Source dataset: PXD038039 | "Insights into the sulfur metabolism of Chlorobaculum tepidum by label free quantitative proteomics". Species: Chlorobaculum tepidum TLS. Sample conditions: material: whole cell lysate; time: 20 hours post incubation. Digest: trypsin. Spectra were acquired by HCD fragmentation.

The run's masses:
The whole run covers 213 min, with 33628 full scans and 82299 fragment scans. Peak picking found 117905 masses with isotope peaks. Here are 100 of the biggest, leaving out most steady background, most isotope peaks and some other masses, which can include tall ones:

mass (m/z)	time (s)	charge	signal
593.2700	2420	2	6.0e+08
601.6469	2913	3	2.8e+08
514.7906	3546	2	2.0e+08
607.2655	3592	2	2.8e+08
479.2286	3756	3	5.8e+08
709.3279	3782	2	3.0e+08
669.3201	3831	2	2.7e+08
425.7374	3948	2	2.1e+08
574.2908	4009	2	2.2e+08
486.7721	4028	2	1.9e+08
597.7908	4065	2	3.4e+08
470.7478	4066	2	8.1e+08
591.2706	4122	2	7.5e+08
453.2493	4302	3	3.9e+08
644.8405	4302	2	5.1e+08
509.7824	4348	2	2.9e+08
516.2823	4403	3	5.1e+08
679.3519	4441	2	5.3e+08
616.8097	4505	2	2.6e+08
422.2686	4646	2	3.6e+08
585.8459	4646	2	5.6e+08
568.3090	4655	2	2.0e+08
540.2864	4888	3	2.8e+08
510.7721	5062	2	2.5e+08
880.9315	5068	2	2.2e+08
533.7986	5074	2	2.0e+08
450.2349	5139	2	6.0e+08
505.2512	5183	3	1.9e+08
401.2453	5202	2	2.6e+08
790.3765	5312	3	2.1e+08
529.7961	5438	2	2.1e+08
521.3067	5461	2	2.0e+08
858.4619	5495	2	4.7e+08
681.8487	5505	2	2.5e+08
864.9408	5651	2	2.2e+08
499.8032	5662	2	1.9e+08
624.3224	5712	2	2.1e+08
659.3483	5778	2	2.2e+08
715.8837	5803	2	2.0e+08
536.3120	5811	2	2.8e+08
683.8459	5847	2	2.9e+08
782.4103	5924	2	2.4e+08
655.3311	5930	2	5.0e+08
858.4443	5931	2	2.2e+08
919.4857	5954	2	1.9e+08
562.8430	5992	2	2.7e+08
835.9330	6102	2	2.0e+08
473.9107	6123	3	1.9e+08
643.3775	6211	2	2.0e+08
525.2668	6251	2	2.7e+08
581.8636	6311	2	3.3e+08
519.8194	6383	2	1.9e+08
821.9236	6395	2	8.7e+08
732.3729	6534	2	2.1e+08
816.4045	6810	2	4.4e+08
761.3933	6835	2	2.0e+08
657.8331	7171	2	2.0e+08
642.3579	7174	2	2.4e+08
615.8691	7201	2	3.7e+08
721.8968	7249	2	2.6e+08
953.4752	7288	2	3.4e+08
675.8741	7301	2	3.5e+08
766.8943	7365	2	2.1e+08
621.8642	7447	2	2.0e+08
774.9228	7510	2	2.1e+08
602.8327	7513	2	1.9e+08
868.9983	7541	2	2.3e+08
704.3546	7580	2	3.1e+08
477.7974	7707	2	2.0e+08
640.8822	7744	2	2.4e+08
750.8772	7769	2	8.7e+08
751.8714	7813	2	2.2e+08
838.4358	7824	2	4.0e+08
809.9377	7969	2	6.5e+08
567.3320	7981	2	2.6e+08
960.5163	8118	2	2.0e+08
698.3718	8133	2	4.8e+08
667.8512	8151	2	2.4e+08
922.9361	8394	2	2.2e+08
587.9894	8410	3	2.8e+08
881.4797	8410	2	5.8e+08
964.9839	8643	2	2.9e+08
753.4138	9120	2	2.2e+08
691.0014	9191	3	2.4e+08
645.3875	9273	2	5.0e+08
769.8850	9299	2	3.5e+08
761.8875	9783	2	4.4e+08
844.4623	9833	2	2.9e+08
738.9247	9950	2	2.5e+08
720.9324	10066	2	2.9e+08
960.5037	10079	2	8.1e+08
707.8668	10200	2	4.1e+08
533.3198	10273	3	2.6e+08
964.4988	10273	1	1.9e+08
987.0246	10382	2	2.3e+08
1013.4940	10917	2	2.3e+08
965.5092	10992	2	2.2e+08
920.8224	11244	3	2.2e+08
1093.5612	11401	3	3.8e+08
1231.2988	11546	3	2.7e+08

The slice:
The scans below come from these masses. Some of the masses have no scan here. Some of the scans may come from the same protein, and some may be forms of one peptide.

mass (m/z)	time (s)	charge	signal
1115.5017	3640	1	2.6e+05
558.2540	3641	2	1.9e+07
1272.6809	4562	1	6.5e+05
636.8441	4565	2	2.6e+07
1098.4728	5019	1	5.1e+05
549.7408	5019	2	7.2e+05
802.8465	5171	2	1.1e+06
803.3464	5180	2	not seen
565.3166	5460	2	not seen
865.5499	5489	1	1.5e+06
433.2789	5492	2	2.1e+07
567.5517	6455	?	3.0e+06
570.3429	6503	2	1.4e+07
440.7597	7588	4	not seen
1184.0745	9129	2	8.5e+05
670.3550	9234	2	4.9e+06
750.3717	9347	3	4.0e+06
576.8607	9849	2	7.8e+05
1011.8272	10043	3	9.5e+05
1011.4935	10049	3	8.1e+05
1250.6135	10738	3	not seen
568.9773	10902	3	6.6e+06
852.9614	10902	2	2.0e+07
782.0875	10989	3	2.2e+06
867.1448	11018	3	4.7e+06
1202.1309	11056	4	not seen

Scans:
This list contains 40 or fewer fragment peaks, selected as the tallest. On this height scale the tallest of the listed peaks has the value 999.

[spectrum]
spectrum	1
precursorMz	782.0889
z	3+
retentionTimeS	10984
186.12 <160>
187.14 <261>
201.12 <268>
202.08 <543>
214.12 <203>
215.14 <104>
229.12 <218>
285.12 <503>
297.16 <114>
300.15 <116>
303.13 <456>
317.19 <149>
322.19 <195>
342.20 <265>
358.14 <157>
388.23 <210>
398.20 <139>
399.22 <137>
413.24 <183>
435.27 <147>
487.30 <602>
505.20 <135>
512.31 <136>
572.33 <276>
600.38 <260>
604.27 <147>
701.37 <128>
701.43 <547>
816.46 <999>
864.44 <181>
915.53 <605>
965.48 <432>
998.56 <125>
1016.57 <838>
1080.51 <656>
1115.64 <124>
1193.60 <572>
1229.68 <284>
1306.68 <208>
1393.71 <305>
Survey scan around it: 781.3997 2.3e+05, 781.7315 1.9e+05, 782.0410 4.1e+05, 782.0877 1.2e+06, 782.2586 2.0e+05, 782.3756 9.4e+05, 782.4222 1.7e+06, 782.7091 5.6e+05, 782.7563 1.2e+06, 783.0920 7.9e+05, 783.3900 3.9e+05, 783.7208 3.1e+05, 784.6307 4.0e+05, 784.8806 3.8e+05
Peak annotations: 186.12 is int(VN-CO) | 187.14 is int(TI-CO) | 201.12 is a2+ | 214.12 is int(VN) | 215.14 is int(TI) | 229.12 is b2+ | 300.15 is int(DIA) | 317.19 is y3+ | 342.20 is b3+ | 358.14 is int(NDQ) | 388.23 is y4+ | 399.22 is int(DIAV) | 413.24 is b4+ | 487.30 is y5+ | 505.20 is int(NDQF) | 512.31 is b5+ | 600.38 is y6+ | 701.43 is y7+ | 816.46 is y8+ | 915.53 is y9+ | 998.56 is y10-H2O+ | 1016.57 is y10+ | 1115.64 is y11+ | 1229.68 is y12+
Peptide call: LDIAVNDQFVNVTVDTIVAAAR, secure, 99%
Source protein: P-II family protein (CT0134, Q8KG34)
Likely also present: SNTIFSDGESLLDTYEHLFR [z=3] - 202.08 is b2+ | 303.13 is b3+ | 322.19 is y2+ | 435.27 is y3+ | 572.33 is y4+ | 701.37 is y5+ | 864.44 is y6+ | 965.48 is y7+ | 1080.51 is y8+ | 1193.60 is y9+ | 1306.68 is y10+ | 1393.71 is y11+

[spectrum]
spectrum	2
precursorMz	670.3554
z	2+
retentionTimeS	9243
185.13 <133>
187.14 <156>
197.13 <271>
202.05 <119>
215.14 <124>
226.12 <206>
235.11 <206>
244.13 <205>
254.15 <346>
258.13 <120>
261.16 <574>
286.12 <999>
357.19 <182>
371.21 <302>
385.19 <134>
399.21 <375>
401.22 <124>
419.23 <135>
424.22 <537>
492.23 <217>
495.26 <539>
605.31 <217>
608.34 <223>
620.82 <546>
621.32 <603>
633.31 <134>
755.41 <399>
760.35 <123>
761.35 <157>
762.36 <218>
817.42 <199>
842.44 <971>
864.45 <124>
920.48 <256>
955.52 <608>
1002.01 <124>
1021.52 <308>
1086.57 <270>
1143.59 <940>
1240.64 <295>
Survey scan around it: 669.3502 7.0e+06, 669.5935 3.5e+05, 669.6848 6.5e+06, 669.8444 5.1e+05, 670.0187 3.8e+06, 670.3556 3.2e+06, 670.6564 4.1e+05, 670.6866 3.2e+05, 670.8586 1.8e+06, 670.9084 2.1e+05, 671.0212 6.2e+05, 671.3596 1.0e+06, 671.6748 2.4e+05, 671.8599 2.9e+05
Peak annotations: 185.13 is int(LA) | 197.13 is b2+ | 235.11 is int(SF) | 244.13 is y2-NH3+ | 254.15 is b3+ | 261.16 is y2+ | 286.12 is int(PGM) | 357.19 is a4+ | 385.19 is b4+ | 399.21 is int(PGML) | 419.23 is int(SFLA) | 424.22 is y3+ | 495.26 is y4+ | 608.34 is y5+ | 620.82 is y11++ | 621.32 is y11++ M+1 | 633.31 is int(PGMLSF) | 755.41 is y6+ | 842.44 is y7+ | 955.52 is y8+ | 1086.57 is y9+ | 1143.59 is y10+ | 1240.64 is y11+
Peptide call: VPGMLSFLAYNK, secure, 99%
Source protein: Cytochrome d ubiquinol oxidase, subunit I (cydA, Q8KBG9)

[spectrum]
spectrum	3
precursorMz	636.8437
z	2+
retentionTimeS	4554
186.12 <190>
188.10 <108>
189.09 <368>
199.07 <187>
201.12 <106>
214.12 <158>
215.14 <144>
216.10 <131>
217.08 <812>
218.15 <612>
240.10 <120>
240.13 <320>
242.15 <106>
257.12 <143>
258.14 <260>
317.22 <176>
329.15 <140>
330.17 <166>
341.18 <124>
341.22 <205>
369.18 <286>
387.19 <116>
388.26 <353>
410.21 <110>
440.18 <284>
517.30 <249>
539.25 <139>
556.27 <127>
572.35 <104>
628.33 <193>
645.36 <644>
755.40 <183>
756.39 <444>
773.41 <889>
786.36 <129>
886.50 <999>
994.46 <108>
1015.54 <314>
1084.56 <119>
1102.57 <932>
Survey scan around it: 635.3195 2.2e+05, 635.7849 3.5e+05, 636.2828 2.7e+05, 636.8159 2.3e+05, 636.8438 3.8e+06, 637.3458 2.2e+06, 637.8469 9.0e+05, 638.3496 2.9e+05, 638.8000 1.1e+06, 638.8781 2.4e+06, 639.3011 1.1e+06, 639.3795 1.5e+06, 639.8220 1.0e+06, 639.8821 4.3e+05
Peak annotations: 189.09 is int(SE-CO) | 199.07 is int(SE-H2O) | 201.12 is y2-NH3+ | 217.08 is int(SE) | 218.15 is y2+ | 240.13 is b3-H2O+ | 242.15 is int(LQ) | 257.12 is int(QQ) | 258.14 is b3+ | 317.22 is y3+ | 329.15 is int(QEA) | 330.17 is int(ISE) | 369.18 is b4-H2O+ | 387.19 is b4+ | 388.26 is y4+ | 517.30 is y5+ | 628.33 is b6+ | 645.36 is y6+ | 755.40 is y7-H2O+ | 756.39 is b7+ | 773.41 is y7+ | 886.50 is y8+ | 1015.54 is y9+ | 1084.56 is y10-H2O+ | 1102.57 is y10+
Peptide call: GISELQQEAVAK, secure, 99%
Source protein: Cytochrome d ubiquinol oxidase, subunit I (cydA, Q8KBG9)

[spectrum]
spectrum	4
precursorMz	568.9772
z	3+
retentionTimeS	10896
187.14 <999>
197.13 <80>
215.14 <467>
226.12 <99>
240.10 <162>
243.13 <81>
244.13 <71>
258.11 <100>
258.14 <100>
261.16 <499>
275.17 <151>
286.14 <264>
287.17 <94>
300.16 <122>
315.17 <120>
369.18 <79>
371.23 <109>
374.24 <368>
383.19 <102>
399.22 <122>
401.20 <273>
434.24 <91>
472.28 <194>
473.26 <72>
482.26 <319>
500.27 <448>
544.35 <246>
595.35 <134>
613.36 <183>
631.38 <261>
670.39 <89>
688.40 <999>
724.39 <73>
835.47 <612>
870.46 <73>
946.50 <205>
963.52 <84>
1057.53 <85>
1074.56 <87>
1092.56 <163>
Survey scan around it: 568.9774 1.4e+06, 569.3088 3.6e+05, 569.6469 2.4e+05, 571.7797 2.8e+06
Peak annotations: 187.14 is a2+ | 197.13 is b2-H2O+ | 215.14 is b2+ | 240.10 is int(EQ-H2O) | 243.13 is int(IE) | 244.13 is y2-NH3+ | 258.11 is int(EQ) | 258.14 is int(SGI) | 261.16 is y2+ | 286.14 is int(ADV) | 300.16 is int(LAD) | 315.17 is int(GSGI) | 371.23 is int(SGIL) | 374.24 is y3+ | 383.19 is b4-H2O+ | 399.22 is int(LADV) | 401.20 is b4+ | 472.28 is a5+ | 473.26 is y9-H2O++ | 482.26 is y9++ | 500.27 is b5+ | 544.35 is y5+ | 595.35 is b6-H2O+ | 613.36 is b6+ | 631.38 is y6+ | 670.39 is y7-H2O+ | 688.40 is y7+ | 724.39 is b7-H2O+ | 835.47 is y8+ | 870.46 is b8+ | 946.50 is y9-NH3+ | 963.52 is y9+ | 1074.56 is b10+ | 1092.56 is y10+
Peptide call: TLADVIEQFGSGILNK, secure, 99%
Source protein: Dinitrogenase iron-molybdenum cofactor biosynthesis domain-containing protein (CT1276, Q8KCY1)

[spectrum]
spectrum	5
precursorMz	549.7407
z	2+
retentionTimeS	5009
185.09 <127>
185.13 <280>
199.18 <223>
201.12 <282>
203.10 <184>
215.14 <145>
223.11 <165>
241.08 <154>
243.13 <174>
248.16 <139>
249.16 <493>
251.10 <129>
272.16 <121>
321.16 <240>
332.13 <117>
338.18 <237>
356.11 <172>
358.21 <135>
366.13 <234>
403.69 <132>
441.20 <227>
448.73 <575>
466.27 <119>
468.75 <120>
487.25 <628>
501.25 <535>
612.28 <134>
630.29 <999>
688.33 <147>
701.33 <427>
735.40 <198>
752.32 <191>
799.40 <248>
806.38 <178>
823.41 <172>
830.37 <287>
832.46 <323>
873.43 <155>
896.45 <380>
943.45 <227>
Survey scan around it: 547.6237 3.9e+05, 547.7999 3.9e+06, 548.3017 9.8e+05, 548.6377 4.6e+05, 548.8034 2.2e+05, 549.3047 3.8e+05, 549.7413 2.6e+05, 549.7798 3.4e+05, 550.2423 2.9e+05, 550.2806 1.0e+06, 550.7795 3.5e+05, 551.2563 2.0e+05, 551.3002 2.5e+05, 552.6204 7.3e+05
Peak annotations: 241.08 is b2+ | 321.16 is y2-NH3+ | 338.18 is y2+ | 356.11 is b3+ | 501.25 is y3+ | 612.28 is y4-H2O+ | 630.29 is y4+
Peptide call: (pyro)-QEDIEYYR, secure, 99%
Source protein: P-II family protein (CT0134, Q8KG34)

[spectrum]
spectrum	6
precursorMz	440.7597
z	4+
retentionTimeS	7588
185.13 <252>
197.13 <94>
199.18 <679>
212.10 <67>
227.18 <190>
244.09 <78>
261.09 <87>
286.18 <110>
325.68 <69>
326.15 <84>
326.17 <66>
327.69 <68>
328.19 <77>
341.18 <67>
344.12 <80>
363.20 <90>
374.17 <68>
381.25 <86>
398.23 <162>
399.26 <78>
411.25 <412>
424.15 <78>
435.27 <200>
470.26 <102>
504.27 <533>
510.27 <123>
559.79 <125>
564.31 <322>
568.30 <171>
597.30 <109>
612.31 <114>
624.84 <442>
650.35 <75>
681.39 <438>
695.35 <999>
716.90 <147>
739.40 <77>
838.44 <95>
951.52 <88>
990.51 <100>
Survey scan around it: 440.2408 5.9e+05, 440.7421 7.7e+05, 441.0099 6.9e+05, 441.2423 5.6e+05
Peak annotations: 185.13 is int(AI) | 199.18 is a2+ | 227.18 is b2+ | 286.18 is int(ITA) | 381.25 is b4-H2O+ | 398.23 is y6++ | 399.26 is b4+ | 411.25 is y3+ | 504.27 is y8++ | 559.79 is y9-NH3++ | 568.30 is y9++ | 597.30 is int(PDRLD) | 624.84 is y10++ | 681.39 is y11++ | 716.90 is y12++ | 990.51 is y8-NH3+
Peptide call: LITAIIQPDRLDHVR, secure, 99%
Source protein: P-II family protein (CT0134, Q8KG34)

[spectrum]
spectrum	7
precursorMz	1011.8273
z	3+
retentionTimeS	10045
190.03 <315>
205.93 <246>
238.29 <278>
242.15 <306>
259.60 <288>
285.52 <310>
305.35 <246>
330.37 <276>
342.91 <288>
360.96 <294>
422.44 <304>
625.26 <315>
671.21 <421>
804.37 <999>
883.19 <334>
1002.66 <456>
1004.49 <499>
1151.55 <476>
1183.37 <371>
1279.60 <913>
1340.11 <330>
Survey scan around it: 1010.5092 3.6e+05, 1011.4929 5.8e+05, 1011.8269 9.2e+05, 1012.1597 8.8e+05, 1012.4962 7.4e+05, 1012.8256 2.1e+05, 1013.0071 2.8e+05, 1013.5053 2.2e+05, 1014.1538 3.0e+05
Peak annotations: 242.15 is b3+ | 804.37 is y7+ | 1004.49 is y9+ | 1151.55 is y10+ | 1279.60 is b12+
Peptide call: VAAAEALWHSENPASFSLFTVGDEENLK with an M+1 precursor, uncertain, 60% or anything else, uncertain, 40%
Source protein: Cytochrome d ubiquinol oxidase, subunit I (cydA, Q8KBG9), if the peptide is right

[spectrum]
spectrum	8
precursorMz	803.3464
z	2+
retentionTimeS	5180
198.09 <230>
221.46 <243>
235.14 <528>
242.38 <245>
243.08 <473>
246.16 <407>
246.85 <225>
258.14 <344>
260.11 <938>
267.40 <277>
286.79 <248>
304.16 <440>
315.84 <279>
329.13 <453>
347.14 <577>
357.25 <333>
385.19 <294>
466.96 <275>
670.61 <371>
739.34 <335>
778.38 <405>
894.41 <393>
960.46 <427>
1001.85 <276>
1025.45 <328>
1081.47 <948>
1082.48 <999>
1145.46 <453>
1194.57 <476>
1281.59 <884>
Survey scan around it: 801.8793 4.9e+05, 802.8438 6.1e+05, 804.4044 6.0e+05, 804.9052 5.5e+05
Peak annotations: 243.08 is b2-NH3+ | 246.16 is y2+ | 258.14 is int(SLG) | 260.11 is b2+ | 329.13 is b3-H2O+ | 347.14 is b3+ | 778.38 is y8-CH4SO+ | 1081.47 is y11-CH4SO+ | 1082.48 is y11-CH4SO+ M+1 | 1145.46 is y11+ | 1281.59 is y13-CH4SO+
Peptide call: MQSLGMDAYM(ox)AGSAR with an M+1 precursor, uncertain, 40% or MQSLGM(ox)DAYMAGSAR with an M+1 precursor, outside chance, 35% or anything else, outside chance, 25%
Source protein: Dinitrogenase iron-molybdenum cofactor biosynthesis domain-containing protein (CT1276, Q8KCY1), if the peptide is right

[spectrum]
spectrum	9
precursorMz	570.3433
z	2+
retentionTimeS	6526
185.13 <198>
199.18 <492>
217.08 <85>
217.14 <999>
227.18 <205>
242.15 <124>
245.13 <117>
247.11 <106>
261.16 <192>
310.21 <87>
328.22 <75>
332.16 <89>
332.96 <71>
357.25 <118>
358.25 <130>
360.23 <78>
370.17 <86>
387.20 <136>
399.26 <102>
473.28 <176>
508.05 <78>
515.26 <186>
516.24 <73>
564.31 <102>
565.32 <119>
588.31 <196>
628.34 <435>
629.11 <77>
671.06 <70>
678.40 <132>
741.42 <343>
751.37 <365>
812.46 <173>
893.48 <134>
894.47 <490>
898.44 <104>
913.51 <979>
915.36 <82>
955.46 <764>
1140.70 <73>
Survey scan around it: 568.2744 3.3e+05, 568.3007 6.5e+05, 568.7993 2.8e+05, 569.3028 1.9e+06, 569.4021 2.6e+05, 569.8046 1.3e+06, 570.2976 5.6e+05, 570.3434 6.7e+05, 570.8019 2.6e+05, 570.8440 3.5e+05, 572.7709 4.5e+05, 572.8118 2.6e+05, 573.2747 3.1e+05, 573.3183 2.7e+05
Peak annotations: 199.18 is a2+ | 227.18 is b2+ | 310.21 is b3-H2O+ | 328.22 is b3+ | 370.17 is y3-NH3+ | 387.20 is y3+ | 399.26 is b4+ | 515.26 is y4+ | 628.34 is y5+ | 741.42 is y6+ | 812.46 is y7+ | 913.51 is y8+
Peptide call: LITAIIQPDR, secure, 99%
Source protein: P-II family protein (CT0134, Q8KG34)
Likely also present: ALGFYDNALR [z=2] - 185.13 is b2+ | 242.15 is b3+ | 473.28 is y4+ | 588.31 is y5+ | 751.37 is y6+ | 898.44 is y7+ | 955.46 is y8+

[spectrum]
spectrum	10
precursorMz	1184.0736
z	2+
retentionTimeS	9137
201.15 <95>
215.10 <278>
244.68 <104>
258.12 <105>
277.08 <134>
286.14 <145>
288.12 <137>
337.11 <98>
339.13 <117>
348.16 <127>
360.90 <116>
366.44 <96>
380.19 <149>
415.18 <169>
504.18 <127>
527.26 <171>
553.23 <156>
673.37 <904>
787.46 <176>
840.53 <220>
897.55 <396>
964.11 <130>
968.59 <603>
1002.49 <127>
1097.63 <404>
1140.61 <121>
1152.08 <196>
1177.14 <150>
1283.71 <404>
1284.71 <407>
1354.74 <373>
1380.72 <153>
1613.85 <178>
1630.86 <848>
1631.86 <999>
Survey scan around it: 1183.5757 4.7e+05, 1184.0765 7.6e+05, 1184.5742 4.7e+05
Peak annotations: -
Peptide call: unidentified

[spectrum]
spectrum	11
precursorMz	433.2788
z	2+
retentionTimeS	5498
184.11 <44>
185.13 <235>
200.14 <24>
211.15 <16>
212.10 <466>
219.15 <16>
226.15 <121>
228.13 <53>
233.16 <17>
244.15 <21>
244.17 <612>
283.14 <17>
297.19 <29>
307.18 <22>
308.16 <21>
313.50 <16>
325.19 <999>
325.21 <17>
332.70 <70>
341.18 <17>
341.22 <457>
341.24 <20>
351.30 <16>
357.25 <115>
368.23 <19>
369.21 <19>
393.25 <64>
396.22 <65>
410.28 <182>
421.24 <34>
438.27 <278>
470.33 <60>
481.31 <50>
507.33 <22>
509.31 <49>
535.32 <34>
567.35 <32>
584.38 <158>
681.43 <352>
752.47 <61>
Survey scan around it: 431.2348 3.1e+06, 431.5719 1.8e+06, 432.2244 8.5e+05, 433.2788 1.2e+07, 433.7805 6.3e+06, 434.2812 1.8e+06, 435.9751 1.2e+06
Peak annotations: 184.11 is int(PN-CO) | 185.13 is b2+ | 200.14 is int(NL-CO) | 211.15 is int(LP) | 212.10 is int(PN) | 226.15 is y2-H2O+ | 228.13 is int(NL) | 244.17 is y2+ | 283.14 is int(APN) | 325.19 is int(PNL) | 332.70 is y6-NH3++ | 341.22 is y6++ | 357.25 is y3+ | 368.23 is a4+ | 396.22 is b4+ | 438.27 is int(PNLL) | 470.33 is y4+ | 481.31 is a5+ | 509.31 is b5+ | 535.32 is int(PNLLP) | 567.35 is y5-NH3+ | 584.38 is y5+ | 681.43 is y6+ | 752.47 is y7+
Peptide call: IAPNLLPK, secure, 99%
Source protein: P-II family protein (CT0134, Q8KG34)

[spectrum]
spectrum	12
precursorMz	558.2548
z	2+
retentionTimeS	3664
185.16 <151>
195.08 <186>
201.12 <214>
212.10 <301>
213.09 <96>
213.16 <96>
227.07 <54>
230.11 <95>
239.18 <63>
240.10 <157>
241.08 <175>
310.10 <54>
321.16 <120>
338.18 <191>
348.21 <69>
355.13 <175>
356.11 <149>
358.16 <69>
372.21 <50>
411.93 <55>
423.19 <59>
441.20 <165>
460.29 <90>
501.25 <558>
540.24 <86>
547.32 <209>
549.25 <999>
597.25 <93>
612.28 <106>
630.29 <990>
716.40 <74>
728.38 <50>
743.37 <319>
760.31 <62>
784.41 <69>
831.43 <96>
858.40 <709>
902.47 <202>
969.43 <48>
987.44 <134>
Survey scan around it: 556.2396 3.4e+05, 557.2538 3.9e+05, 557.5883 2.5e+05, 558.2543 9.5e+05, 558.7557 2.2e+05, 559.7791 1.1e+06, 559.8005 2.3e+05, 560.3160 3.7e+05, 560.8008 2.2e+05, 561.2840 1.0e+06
Against scan 5, the neutral mass is about 17.03 Da heavier. Shared peaks include that scan's y2+, y3+ and y4+.
Peak annotations: 230.11 is a2+ | 240.10 is b2-H2O+ | 241.08 is b2-NH3+ | 321.16 is y2-NH3+ | 338.18 is y2+ | 355.13 is b3-H2O+ | 356.11 is b3-NH3+ | 358.16 is int(EDI) | 501.25 is y3+ | 549.25 is parent-H2O++ | 597.25 is b5-H2O+ | 612.28 is y4-H2O+ | 630.29 is y4+ | 743.37 is y5+ | 760.31 is b6-H2O+ | 858.40 is y6+ | 969.43 is y7-H2O+ | 987.44 is y7+
Peptide call: QEDIEYYR, secure, 99%
Source protein: P-II family protein (CT0134, Q8KG34)

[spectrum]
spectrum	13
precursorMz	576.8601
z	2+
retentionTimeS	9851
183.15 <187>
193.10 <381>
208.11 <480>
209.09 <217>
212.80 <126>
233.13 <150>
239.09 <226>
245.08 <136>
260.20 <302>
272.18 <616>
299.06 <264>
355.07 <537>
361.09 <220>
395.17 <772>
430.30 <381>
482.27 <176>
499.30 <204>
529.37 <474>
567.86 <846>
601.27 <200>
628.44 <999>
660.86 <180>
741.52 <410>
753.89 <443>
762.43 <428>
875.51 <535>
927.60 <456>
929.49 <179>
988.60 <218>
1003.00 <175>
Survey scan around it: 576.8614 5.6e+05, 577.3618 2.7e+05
Peak annotations: 208.11 is b2-H2O+ | 209.09 is b2-NH3+ | 260.20 is y2+ | 395.17 is b3-NH3+ | 430.30 is y4+ | 529.37 is y5+ | 567.86 is parent-H2O++ | 628.44 is y6+ | 741.52 is y7+ | 762.43 is b7-H2O+ | 875.51 is b8-H2O+ | 927.60 is y8+ | 988.60 is b9-H2O+
Peptide call: QPWIVVGLLK, secure, 99%
Source protein: Cytochrome d ubiquinol oxidase, subunit I (cydA, Q8KBG9)

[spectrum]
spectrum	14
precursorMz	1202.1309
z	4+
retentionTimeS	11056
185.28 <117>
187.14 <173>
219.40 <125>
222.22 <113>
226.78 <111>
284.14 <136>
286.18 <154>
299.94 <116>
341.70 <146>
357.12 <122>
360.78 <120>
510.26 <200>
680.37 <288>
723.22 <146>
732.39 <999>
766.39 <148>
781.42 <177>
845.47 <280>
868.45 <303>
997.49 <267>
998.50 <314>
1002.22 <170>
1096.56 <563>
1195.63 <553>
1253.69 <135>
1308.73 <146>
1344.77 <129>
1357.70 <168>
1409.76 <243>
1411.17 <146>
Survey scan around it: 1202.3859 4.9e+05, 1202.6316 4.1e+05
Peak annotations: -
Peptide call: no reliable match

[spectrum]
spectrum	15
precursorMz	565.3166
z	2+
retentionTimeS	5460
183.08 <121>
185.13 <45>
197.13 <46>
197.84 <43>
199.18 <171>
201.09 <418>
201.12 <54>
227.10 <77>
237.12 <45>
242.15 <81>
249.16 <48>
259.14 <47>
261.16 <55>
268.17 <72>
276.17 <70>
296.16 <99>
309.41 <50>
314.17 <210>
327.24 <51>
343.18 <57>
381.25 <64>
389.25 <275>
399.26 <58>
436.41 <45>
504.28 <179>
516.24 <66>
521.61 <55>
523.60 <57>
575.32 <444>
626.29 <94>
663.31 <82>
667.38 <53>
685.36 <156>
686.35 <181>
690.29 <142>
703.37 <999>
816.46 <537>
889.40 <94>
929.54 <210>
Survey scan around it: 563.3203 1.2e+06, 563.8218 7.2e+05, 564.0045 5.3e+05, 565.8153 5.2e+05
Peak annotations: 183.08 is b2-H2O+ | 185.13 is int(AL) | 201.09 is b2+ | 242.15 is int(IQ) | 259.14 is y2-NH3+ | 276.17 is y2+ | 296.16 is b3-H2O+ | 314.17 is b3+ | 343.18 is y6-H2O++ | 389.25 is y3+ | 504.28 is y4+ | 575.32 is y5+ | 685.36 is y6-H2O+ | 686.35 is y6-NH3+ | 703.37 is y6+ | 816.46 is y7+ | 929.54 is y8+
Peptide call: EALIQADITR, secure, 99%
Source protein: P-II family protein (CT0134, Q8KG34)

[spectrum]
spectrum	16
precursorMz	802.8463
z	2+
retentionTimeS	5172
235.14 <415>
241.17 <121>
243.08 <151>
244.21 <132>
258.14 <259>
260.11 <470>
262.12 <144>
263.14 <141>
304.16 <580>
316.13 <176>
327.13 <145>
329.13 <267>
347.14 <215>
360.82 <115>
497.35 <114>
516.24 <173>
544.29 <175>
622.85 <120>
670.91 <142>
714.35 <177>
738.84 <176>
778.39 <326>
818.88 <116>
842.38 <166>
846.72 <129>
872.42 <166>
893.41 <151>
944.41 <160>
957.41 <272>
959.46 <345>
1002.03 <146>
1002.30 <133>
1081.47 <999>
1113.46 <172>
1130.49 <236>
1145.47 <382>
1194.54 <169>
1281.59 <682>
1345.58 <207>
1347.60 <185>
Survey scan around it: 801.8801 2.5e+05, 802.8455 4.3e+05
Peak annotations: 243.08 is b2-NH3+ | 258.14 is int(SLG) | 260.11 is b2+ | 329.13 is b3-H2O+ | 347.14 is b3+ | 544.29 is y6-CH4SO+ | 778.39 is y8-CH4SO+ | 842.38 is y8+ | 893.41 is y9-CH4SO+ | 957.41 is y9+ | 1081.47 is y11-CH4SO+ | 1145.47 is y11+ | 1281.59 is y13-CH4SO+ | 1345.58 is y13+
Peptide call: MQSLGMDAYM(ox)AGSAR, probable, 90%
Source protein: Dinitrogenase iron-molybdenum cofactor biosynthesis domain-containing protein (CT1276, Q8KCY1)

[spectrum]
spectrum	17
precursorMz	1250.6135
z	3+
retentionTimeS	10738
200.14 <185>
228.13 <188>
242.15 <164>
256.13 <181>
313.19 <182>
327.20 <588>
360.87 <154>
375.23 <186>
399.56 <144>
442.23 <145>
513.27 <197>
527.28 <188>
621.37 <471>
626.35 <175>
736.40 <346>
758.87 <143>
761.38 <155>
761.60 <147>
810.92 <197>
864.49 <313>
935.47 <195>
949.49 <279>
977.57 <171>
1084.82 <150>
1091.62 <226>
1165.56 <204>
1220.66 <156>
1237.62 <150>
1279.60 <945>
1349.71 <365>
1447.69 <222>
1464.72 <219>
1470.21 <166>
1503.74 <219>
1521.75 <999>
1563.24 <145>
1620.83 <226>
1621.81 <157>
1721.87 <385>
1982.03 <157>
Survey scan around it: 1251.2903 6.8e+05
Peak annotations: 200.14 is int(NL-CO) | 228.13 is int(NL) | 242.15 is b3+ | 256.13 is int(PAS) | 313.19 is b4+ | 375.23 is y3+ | 442.23 is b5+ | 513.27 is b6+ | 621.37 is y5+ | 626.35 is b7+ | 736.40 is y6+ | 758.87 is b15-H2O++ | 761.38 is y13++ | 810.92 is y14++ | 864.49 is y7+ | 949.49 is b9+ | 977.57 is y8+ | 1091.62 is y9+ | 1165.56 is b11+ | 1220.66 is y10+ | 1279.60 is b12+ | 1349.71 is y11+ | 1447.69 is b14+ | 1464.72 is y12+ | 1503.74 is y13-H2O+ | 1521.75 is y13+ | 1620.83 is y14+ | 1721.87 is y15+ | 1982.03 is y17+
Peptide call: VAAAEALWHSENPASFSLFTVGDEENLKDVFSIR, secure, 99%
Source protein: Cytochrome d ubiquinol oxidase, subunit I (cydA, Q8KBG9)

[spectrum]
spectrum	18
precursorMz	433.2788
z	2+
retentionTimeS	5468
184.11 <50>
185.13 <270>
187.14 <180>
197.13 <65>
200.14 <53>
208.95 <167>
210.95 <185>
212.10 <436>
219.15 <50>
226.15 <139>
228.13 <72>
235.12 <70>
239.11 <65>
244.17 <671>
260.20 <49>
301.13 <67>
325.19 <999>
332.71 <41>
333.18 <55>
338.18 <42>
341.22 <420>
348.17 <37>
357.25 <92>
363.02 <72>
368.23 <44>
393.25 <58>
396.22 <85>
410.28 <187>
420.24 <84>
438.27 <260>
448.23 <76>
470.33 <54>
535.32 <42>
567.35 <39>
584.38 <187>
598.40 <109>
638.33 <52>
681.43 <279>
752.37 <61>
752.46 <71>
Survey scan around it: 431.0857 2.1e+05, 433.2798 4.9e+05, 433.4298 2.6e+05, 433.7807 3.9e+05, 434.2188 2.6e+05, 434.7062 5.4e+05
The same precursor as scan 11. Shared peaks include scan 11's b4+, y2+, y3+, y4+, y5+, y6+, y6++ and y7+.
Peak annotations: 185.13 is b2+ | 226.15 is y2-H2O+ | 244.17 is y2+ | 325.19 is int(PNL) | 332.71 is y6-NH3++ | 341.22 is y6++ | 357.25 is y3+ | 368.23 is a4+ | 396.22 is b4+ | 438.27 is int(PNLL) | 470.33 is y4+ | 535.32 is int(PNLLP) | 567.35 is y5-NH3+ | 584.38 is y5+ | 681.43 is y6+ | 752.46 is y7+
Peptide call: IAPNLLPK, secure, 99%
Source protein: P-II family protein (CT0134, Q8KG34)

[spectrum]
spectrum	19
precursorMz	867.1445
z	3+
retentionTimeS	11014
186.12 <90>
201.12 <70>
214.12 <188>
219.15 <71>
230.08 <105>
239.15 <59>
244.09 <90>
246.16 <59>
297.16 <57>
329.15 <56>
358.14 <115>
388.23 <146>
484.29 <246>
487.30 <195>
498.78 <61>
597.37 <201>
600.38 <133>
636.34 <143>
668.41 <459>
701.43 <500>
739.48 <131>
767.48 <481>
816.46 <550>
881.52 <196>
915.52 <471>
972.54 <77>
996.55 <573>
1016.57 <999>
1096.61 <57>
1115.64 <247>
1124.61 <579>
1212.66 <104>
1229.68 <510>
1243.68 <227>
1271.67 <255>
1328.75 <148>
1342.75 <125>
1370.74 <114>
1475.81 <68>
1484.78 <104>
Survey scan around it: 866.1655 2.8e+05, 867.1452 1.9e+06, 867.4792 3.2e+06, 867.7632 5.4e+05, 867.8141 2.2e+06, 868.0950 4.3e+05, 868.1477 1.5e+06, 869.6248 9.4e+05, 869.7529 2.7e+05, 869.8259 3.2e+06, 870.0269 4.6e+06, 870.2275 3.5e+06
Against scan 1, this peptide measures about 255.17 Da heavier. Recurring here: that scan's y5+, y6+, y7+, y8+, y9+, y10+, y11+ and y12+. Shifted by that mass: scan 1's b2+ to 484.29 (b4+ here), b3+ to 597.37 (b5+ here), b4+ to 668.41 (b6+ here), b5+ to 767.48 (b7+ here).
Peak annotations: 186.12 is int(VN-CO) | 201.12 is int(VT) | 214.12 is int(VN) | 230.08 is int(ND) | 239.15 is b2-NH3+ | 244.09 is int(DQ) | 246.16 is y2+ | 329.15 is int(VND) | 358.14 is int(NDQ) | 388.23 is y4+ | 484.29 is b4+ | 487.30 is y5+ | 498.78 is b9++ | 597.37 is b5+ | 600.38 is y6+ | 636.34 is b11++ | 668.41 is b6+ | 701.43 is y7+ | 739.48 is a7+ | 767.48 is b7+ | 816.46 is y8+ | 881.52 is b8+ | 915.52 is y9+ | 996.55 is b9+ | 1016.57 is y10+ | 1096.61 is a10+ | 1115.64 is y11+ | 1124.61 is b10+ | 1212.66 is y12-NH3+ | 1229.68 is y12+ | 1243.68 is a11+ | 1271.67 is b11+ | 1328.75 is y13+ | 1342.75 is a12+ | 1370.74 is b12+ | 1475.81 is y14+ | 1484.78 is b13+
Peptide call: VRLDIAVNDQFVNVTVDTIVAAAR, secure, 99%
Source protein: P-II family protein (CT0134, Q8KG34)

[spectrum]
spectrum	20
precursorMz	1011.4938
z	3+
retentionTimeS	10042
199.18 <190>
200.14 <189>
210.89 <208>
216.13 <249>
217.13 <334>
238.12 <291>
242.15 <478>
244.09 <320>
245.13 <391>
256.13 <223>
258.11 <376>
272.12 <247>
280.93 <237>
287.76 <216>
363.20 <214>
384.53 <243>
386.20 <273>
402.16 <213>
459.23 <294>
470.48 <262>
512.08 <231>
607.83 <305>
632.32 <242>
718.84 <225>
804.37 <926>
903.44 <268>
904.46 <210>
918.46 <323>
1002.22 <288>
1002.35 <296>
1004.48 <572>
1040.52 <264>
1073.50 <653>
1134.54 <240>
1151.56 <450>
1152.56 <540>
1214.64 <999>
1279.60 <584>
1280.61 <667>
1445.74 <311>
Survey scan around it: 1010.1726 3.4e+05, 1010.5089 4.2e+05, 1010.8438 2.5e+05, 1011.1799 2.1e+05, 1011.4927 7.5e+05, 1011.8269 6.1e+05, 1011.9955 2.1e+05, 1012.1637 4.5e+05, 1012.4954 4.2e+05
Compared with scan 17, this peptide measures about 717.36 Da lighter. Shared peaks include that scan's b3+ and b12+. Moved by the same mass: that scan's y13+ to 804.37 (y7+ here).
Peak annotations: 238.12 is int(PAS-H2O) | 242.15 is b3+ | 256.13 is int(PAS) | 272.12 is int(AAE) | 632.32 is y5+ | 804.37 is y7+ | 903.44 is y8+ | 1004.48 is y9+ | 1134.54 is y10-NH3+ | 1151.56 is y10+ | 1152.56 is y10+ M+1 | 1279.60 is b12+ | 1280.61 is b12+ M+1
Peptide call: VAAAEALWHSENPASFSLFTVGDEENLK, probable, 90%
Source protein: Cytochrome d ubiquinol oxidase, subunit I (cydA, Q8KBG9)

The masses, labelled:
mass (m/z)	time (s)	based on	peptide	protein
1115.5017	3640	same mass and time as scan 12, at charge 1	QEDIEYYR	P-II family protein (Q8KG34)
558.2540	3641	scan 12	QEDIEYYR	P-II family protein (Q8KG34)
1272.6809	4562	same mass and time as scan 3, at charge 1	GISELQQEAVAK	cydA
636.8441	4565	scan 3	GISELQQEAVAK	cydA
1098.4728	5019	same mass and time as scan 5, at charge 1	(pyro)-QEDIEYYR	P-II family protein (Q8KG34)
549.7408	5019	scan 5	(pyro)-QEDIEYYR	P-II family protein (Q8KG34)
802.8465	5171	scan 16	MQSLGMDAYM(ox)AGSAR	Dinitrogenase iron-molybdenum cofactor biosynthesis domain-containing protein (Q8KCY1)
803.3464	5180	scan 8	MQSLGMDAYM(ox)AGSAR with an M+1 precursor (only a guess)	Dinitrogenase iron-molybdenum cofactor biosynthesis domain-containing protein (Q8KCY1), if the peptide is right
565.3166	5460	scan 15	EALIQADITR	P-II family protein (Q8KG34)
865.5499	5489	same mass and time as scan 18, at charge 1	IAPNLLPK	P-II family protein (Q8KG34)
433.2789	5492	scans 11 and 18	IAPNLLPK	P-II family protein (Q8KG34)
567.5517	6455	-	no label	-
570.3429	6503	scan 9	LITAIIQPDR	P-II family protein (Q8KG34)
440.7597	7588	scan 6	LITAIIQPDRLDHVR	P-II family protein (Q8KG34)
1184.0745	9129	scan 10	no label	-
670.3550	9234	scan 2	VPGMLSFLAYNK	cydA
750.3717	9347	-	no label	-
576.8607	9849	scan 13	QPWIVVGLLK	cydA
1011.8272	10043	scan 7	VAAAEALWHSENPASFSLFTVGDEENLK with an M+1 precursor (uncertain)	cydA, if the peptide is right
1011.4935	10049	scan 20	VAAAEALWHSENPASFSLFTVGDEENLK	cydA
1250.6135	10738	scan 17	VAAAEALWHSENPASFSLFTVGDEENLKDVFSIR	cydA
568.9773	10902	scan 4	TLADVIEQFGSGILNK	Dinitrogenase iron-molybdenum cofactor biosynthesis domain-containing protein (Q8KCY1)
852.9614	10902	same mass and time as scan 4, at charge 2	TLADVIEQFGSGILNK	Dinitrogenase iron-molybdenum cofactor biosynthesis domain-containing protein (Q8KCY1)
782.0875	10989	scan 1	LDIAVNDQFVNVTVDTIVAAAR	P-II family protein (Q8KG34)
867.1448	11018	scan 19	VRLDIAVNDQFVNVTVDTIVAAAR	P-II family protein (Q8KG34)
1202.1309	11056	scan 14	no label	-

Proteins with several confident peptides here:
- Scans 1, 5, 6, 9, 11, 12, 15, 18 and 19: 7 peptides of P-II family protein (CT0134, Q8KG34). These scans cover residues 3-27, 39-46 and 50-81 of its 113 residues.
- Scans 2, 3, 13, 17 and 20: 5 peptides of Cytochrome d ubiquinol oxidase, subunit I (cydA, Q8KBG9). These scans cover residues 253-298, 305-316 and 392-401 of its 451 residues. Scan 7 may belong here too.
- Scans 4 and 16: 2 peptides of Dinitrogenase iron-molybdenum cofactor biosynthesis domain-containing protein (CT1276, Q8KCY1). These scans cover residues 79-109 of its 122 residues. Scan 8 may belong here too.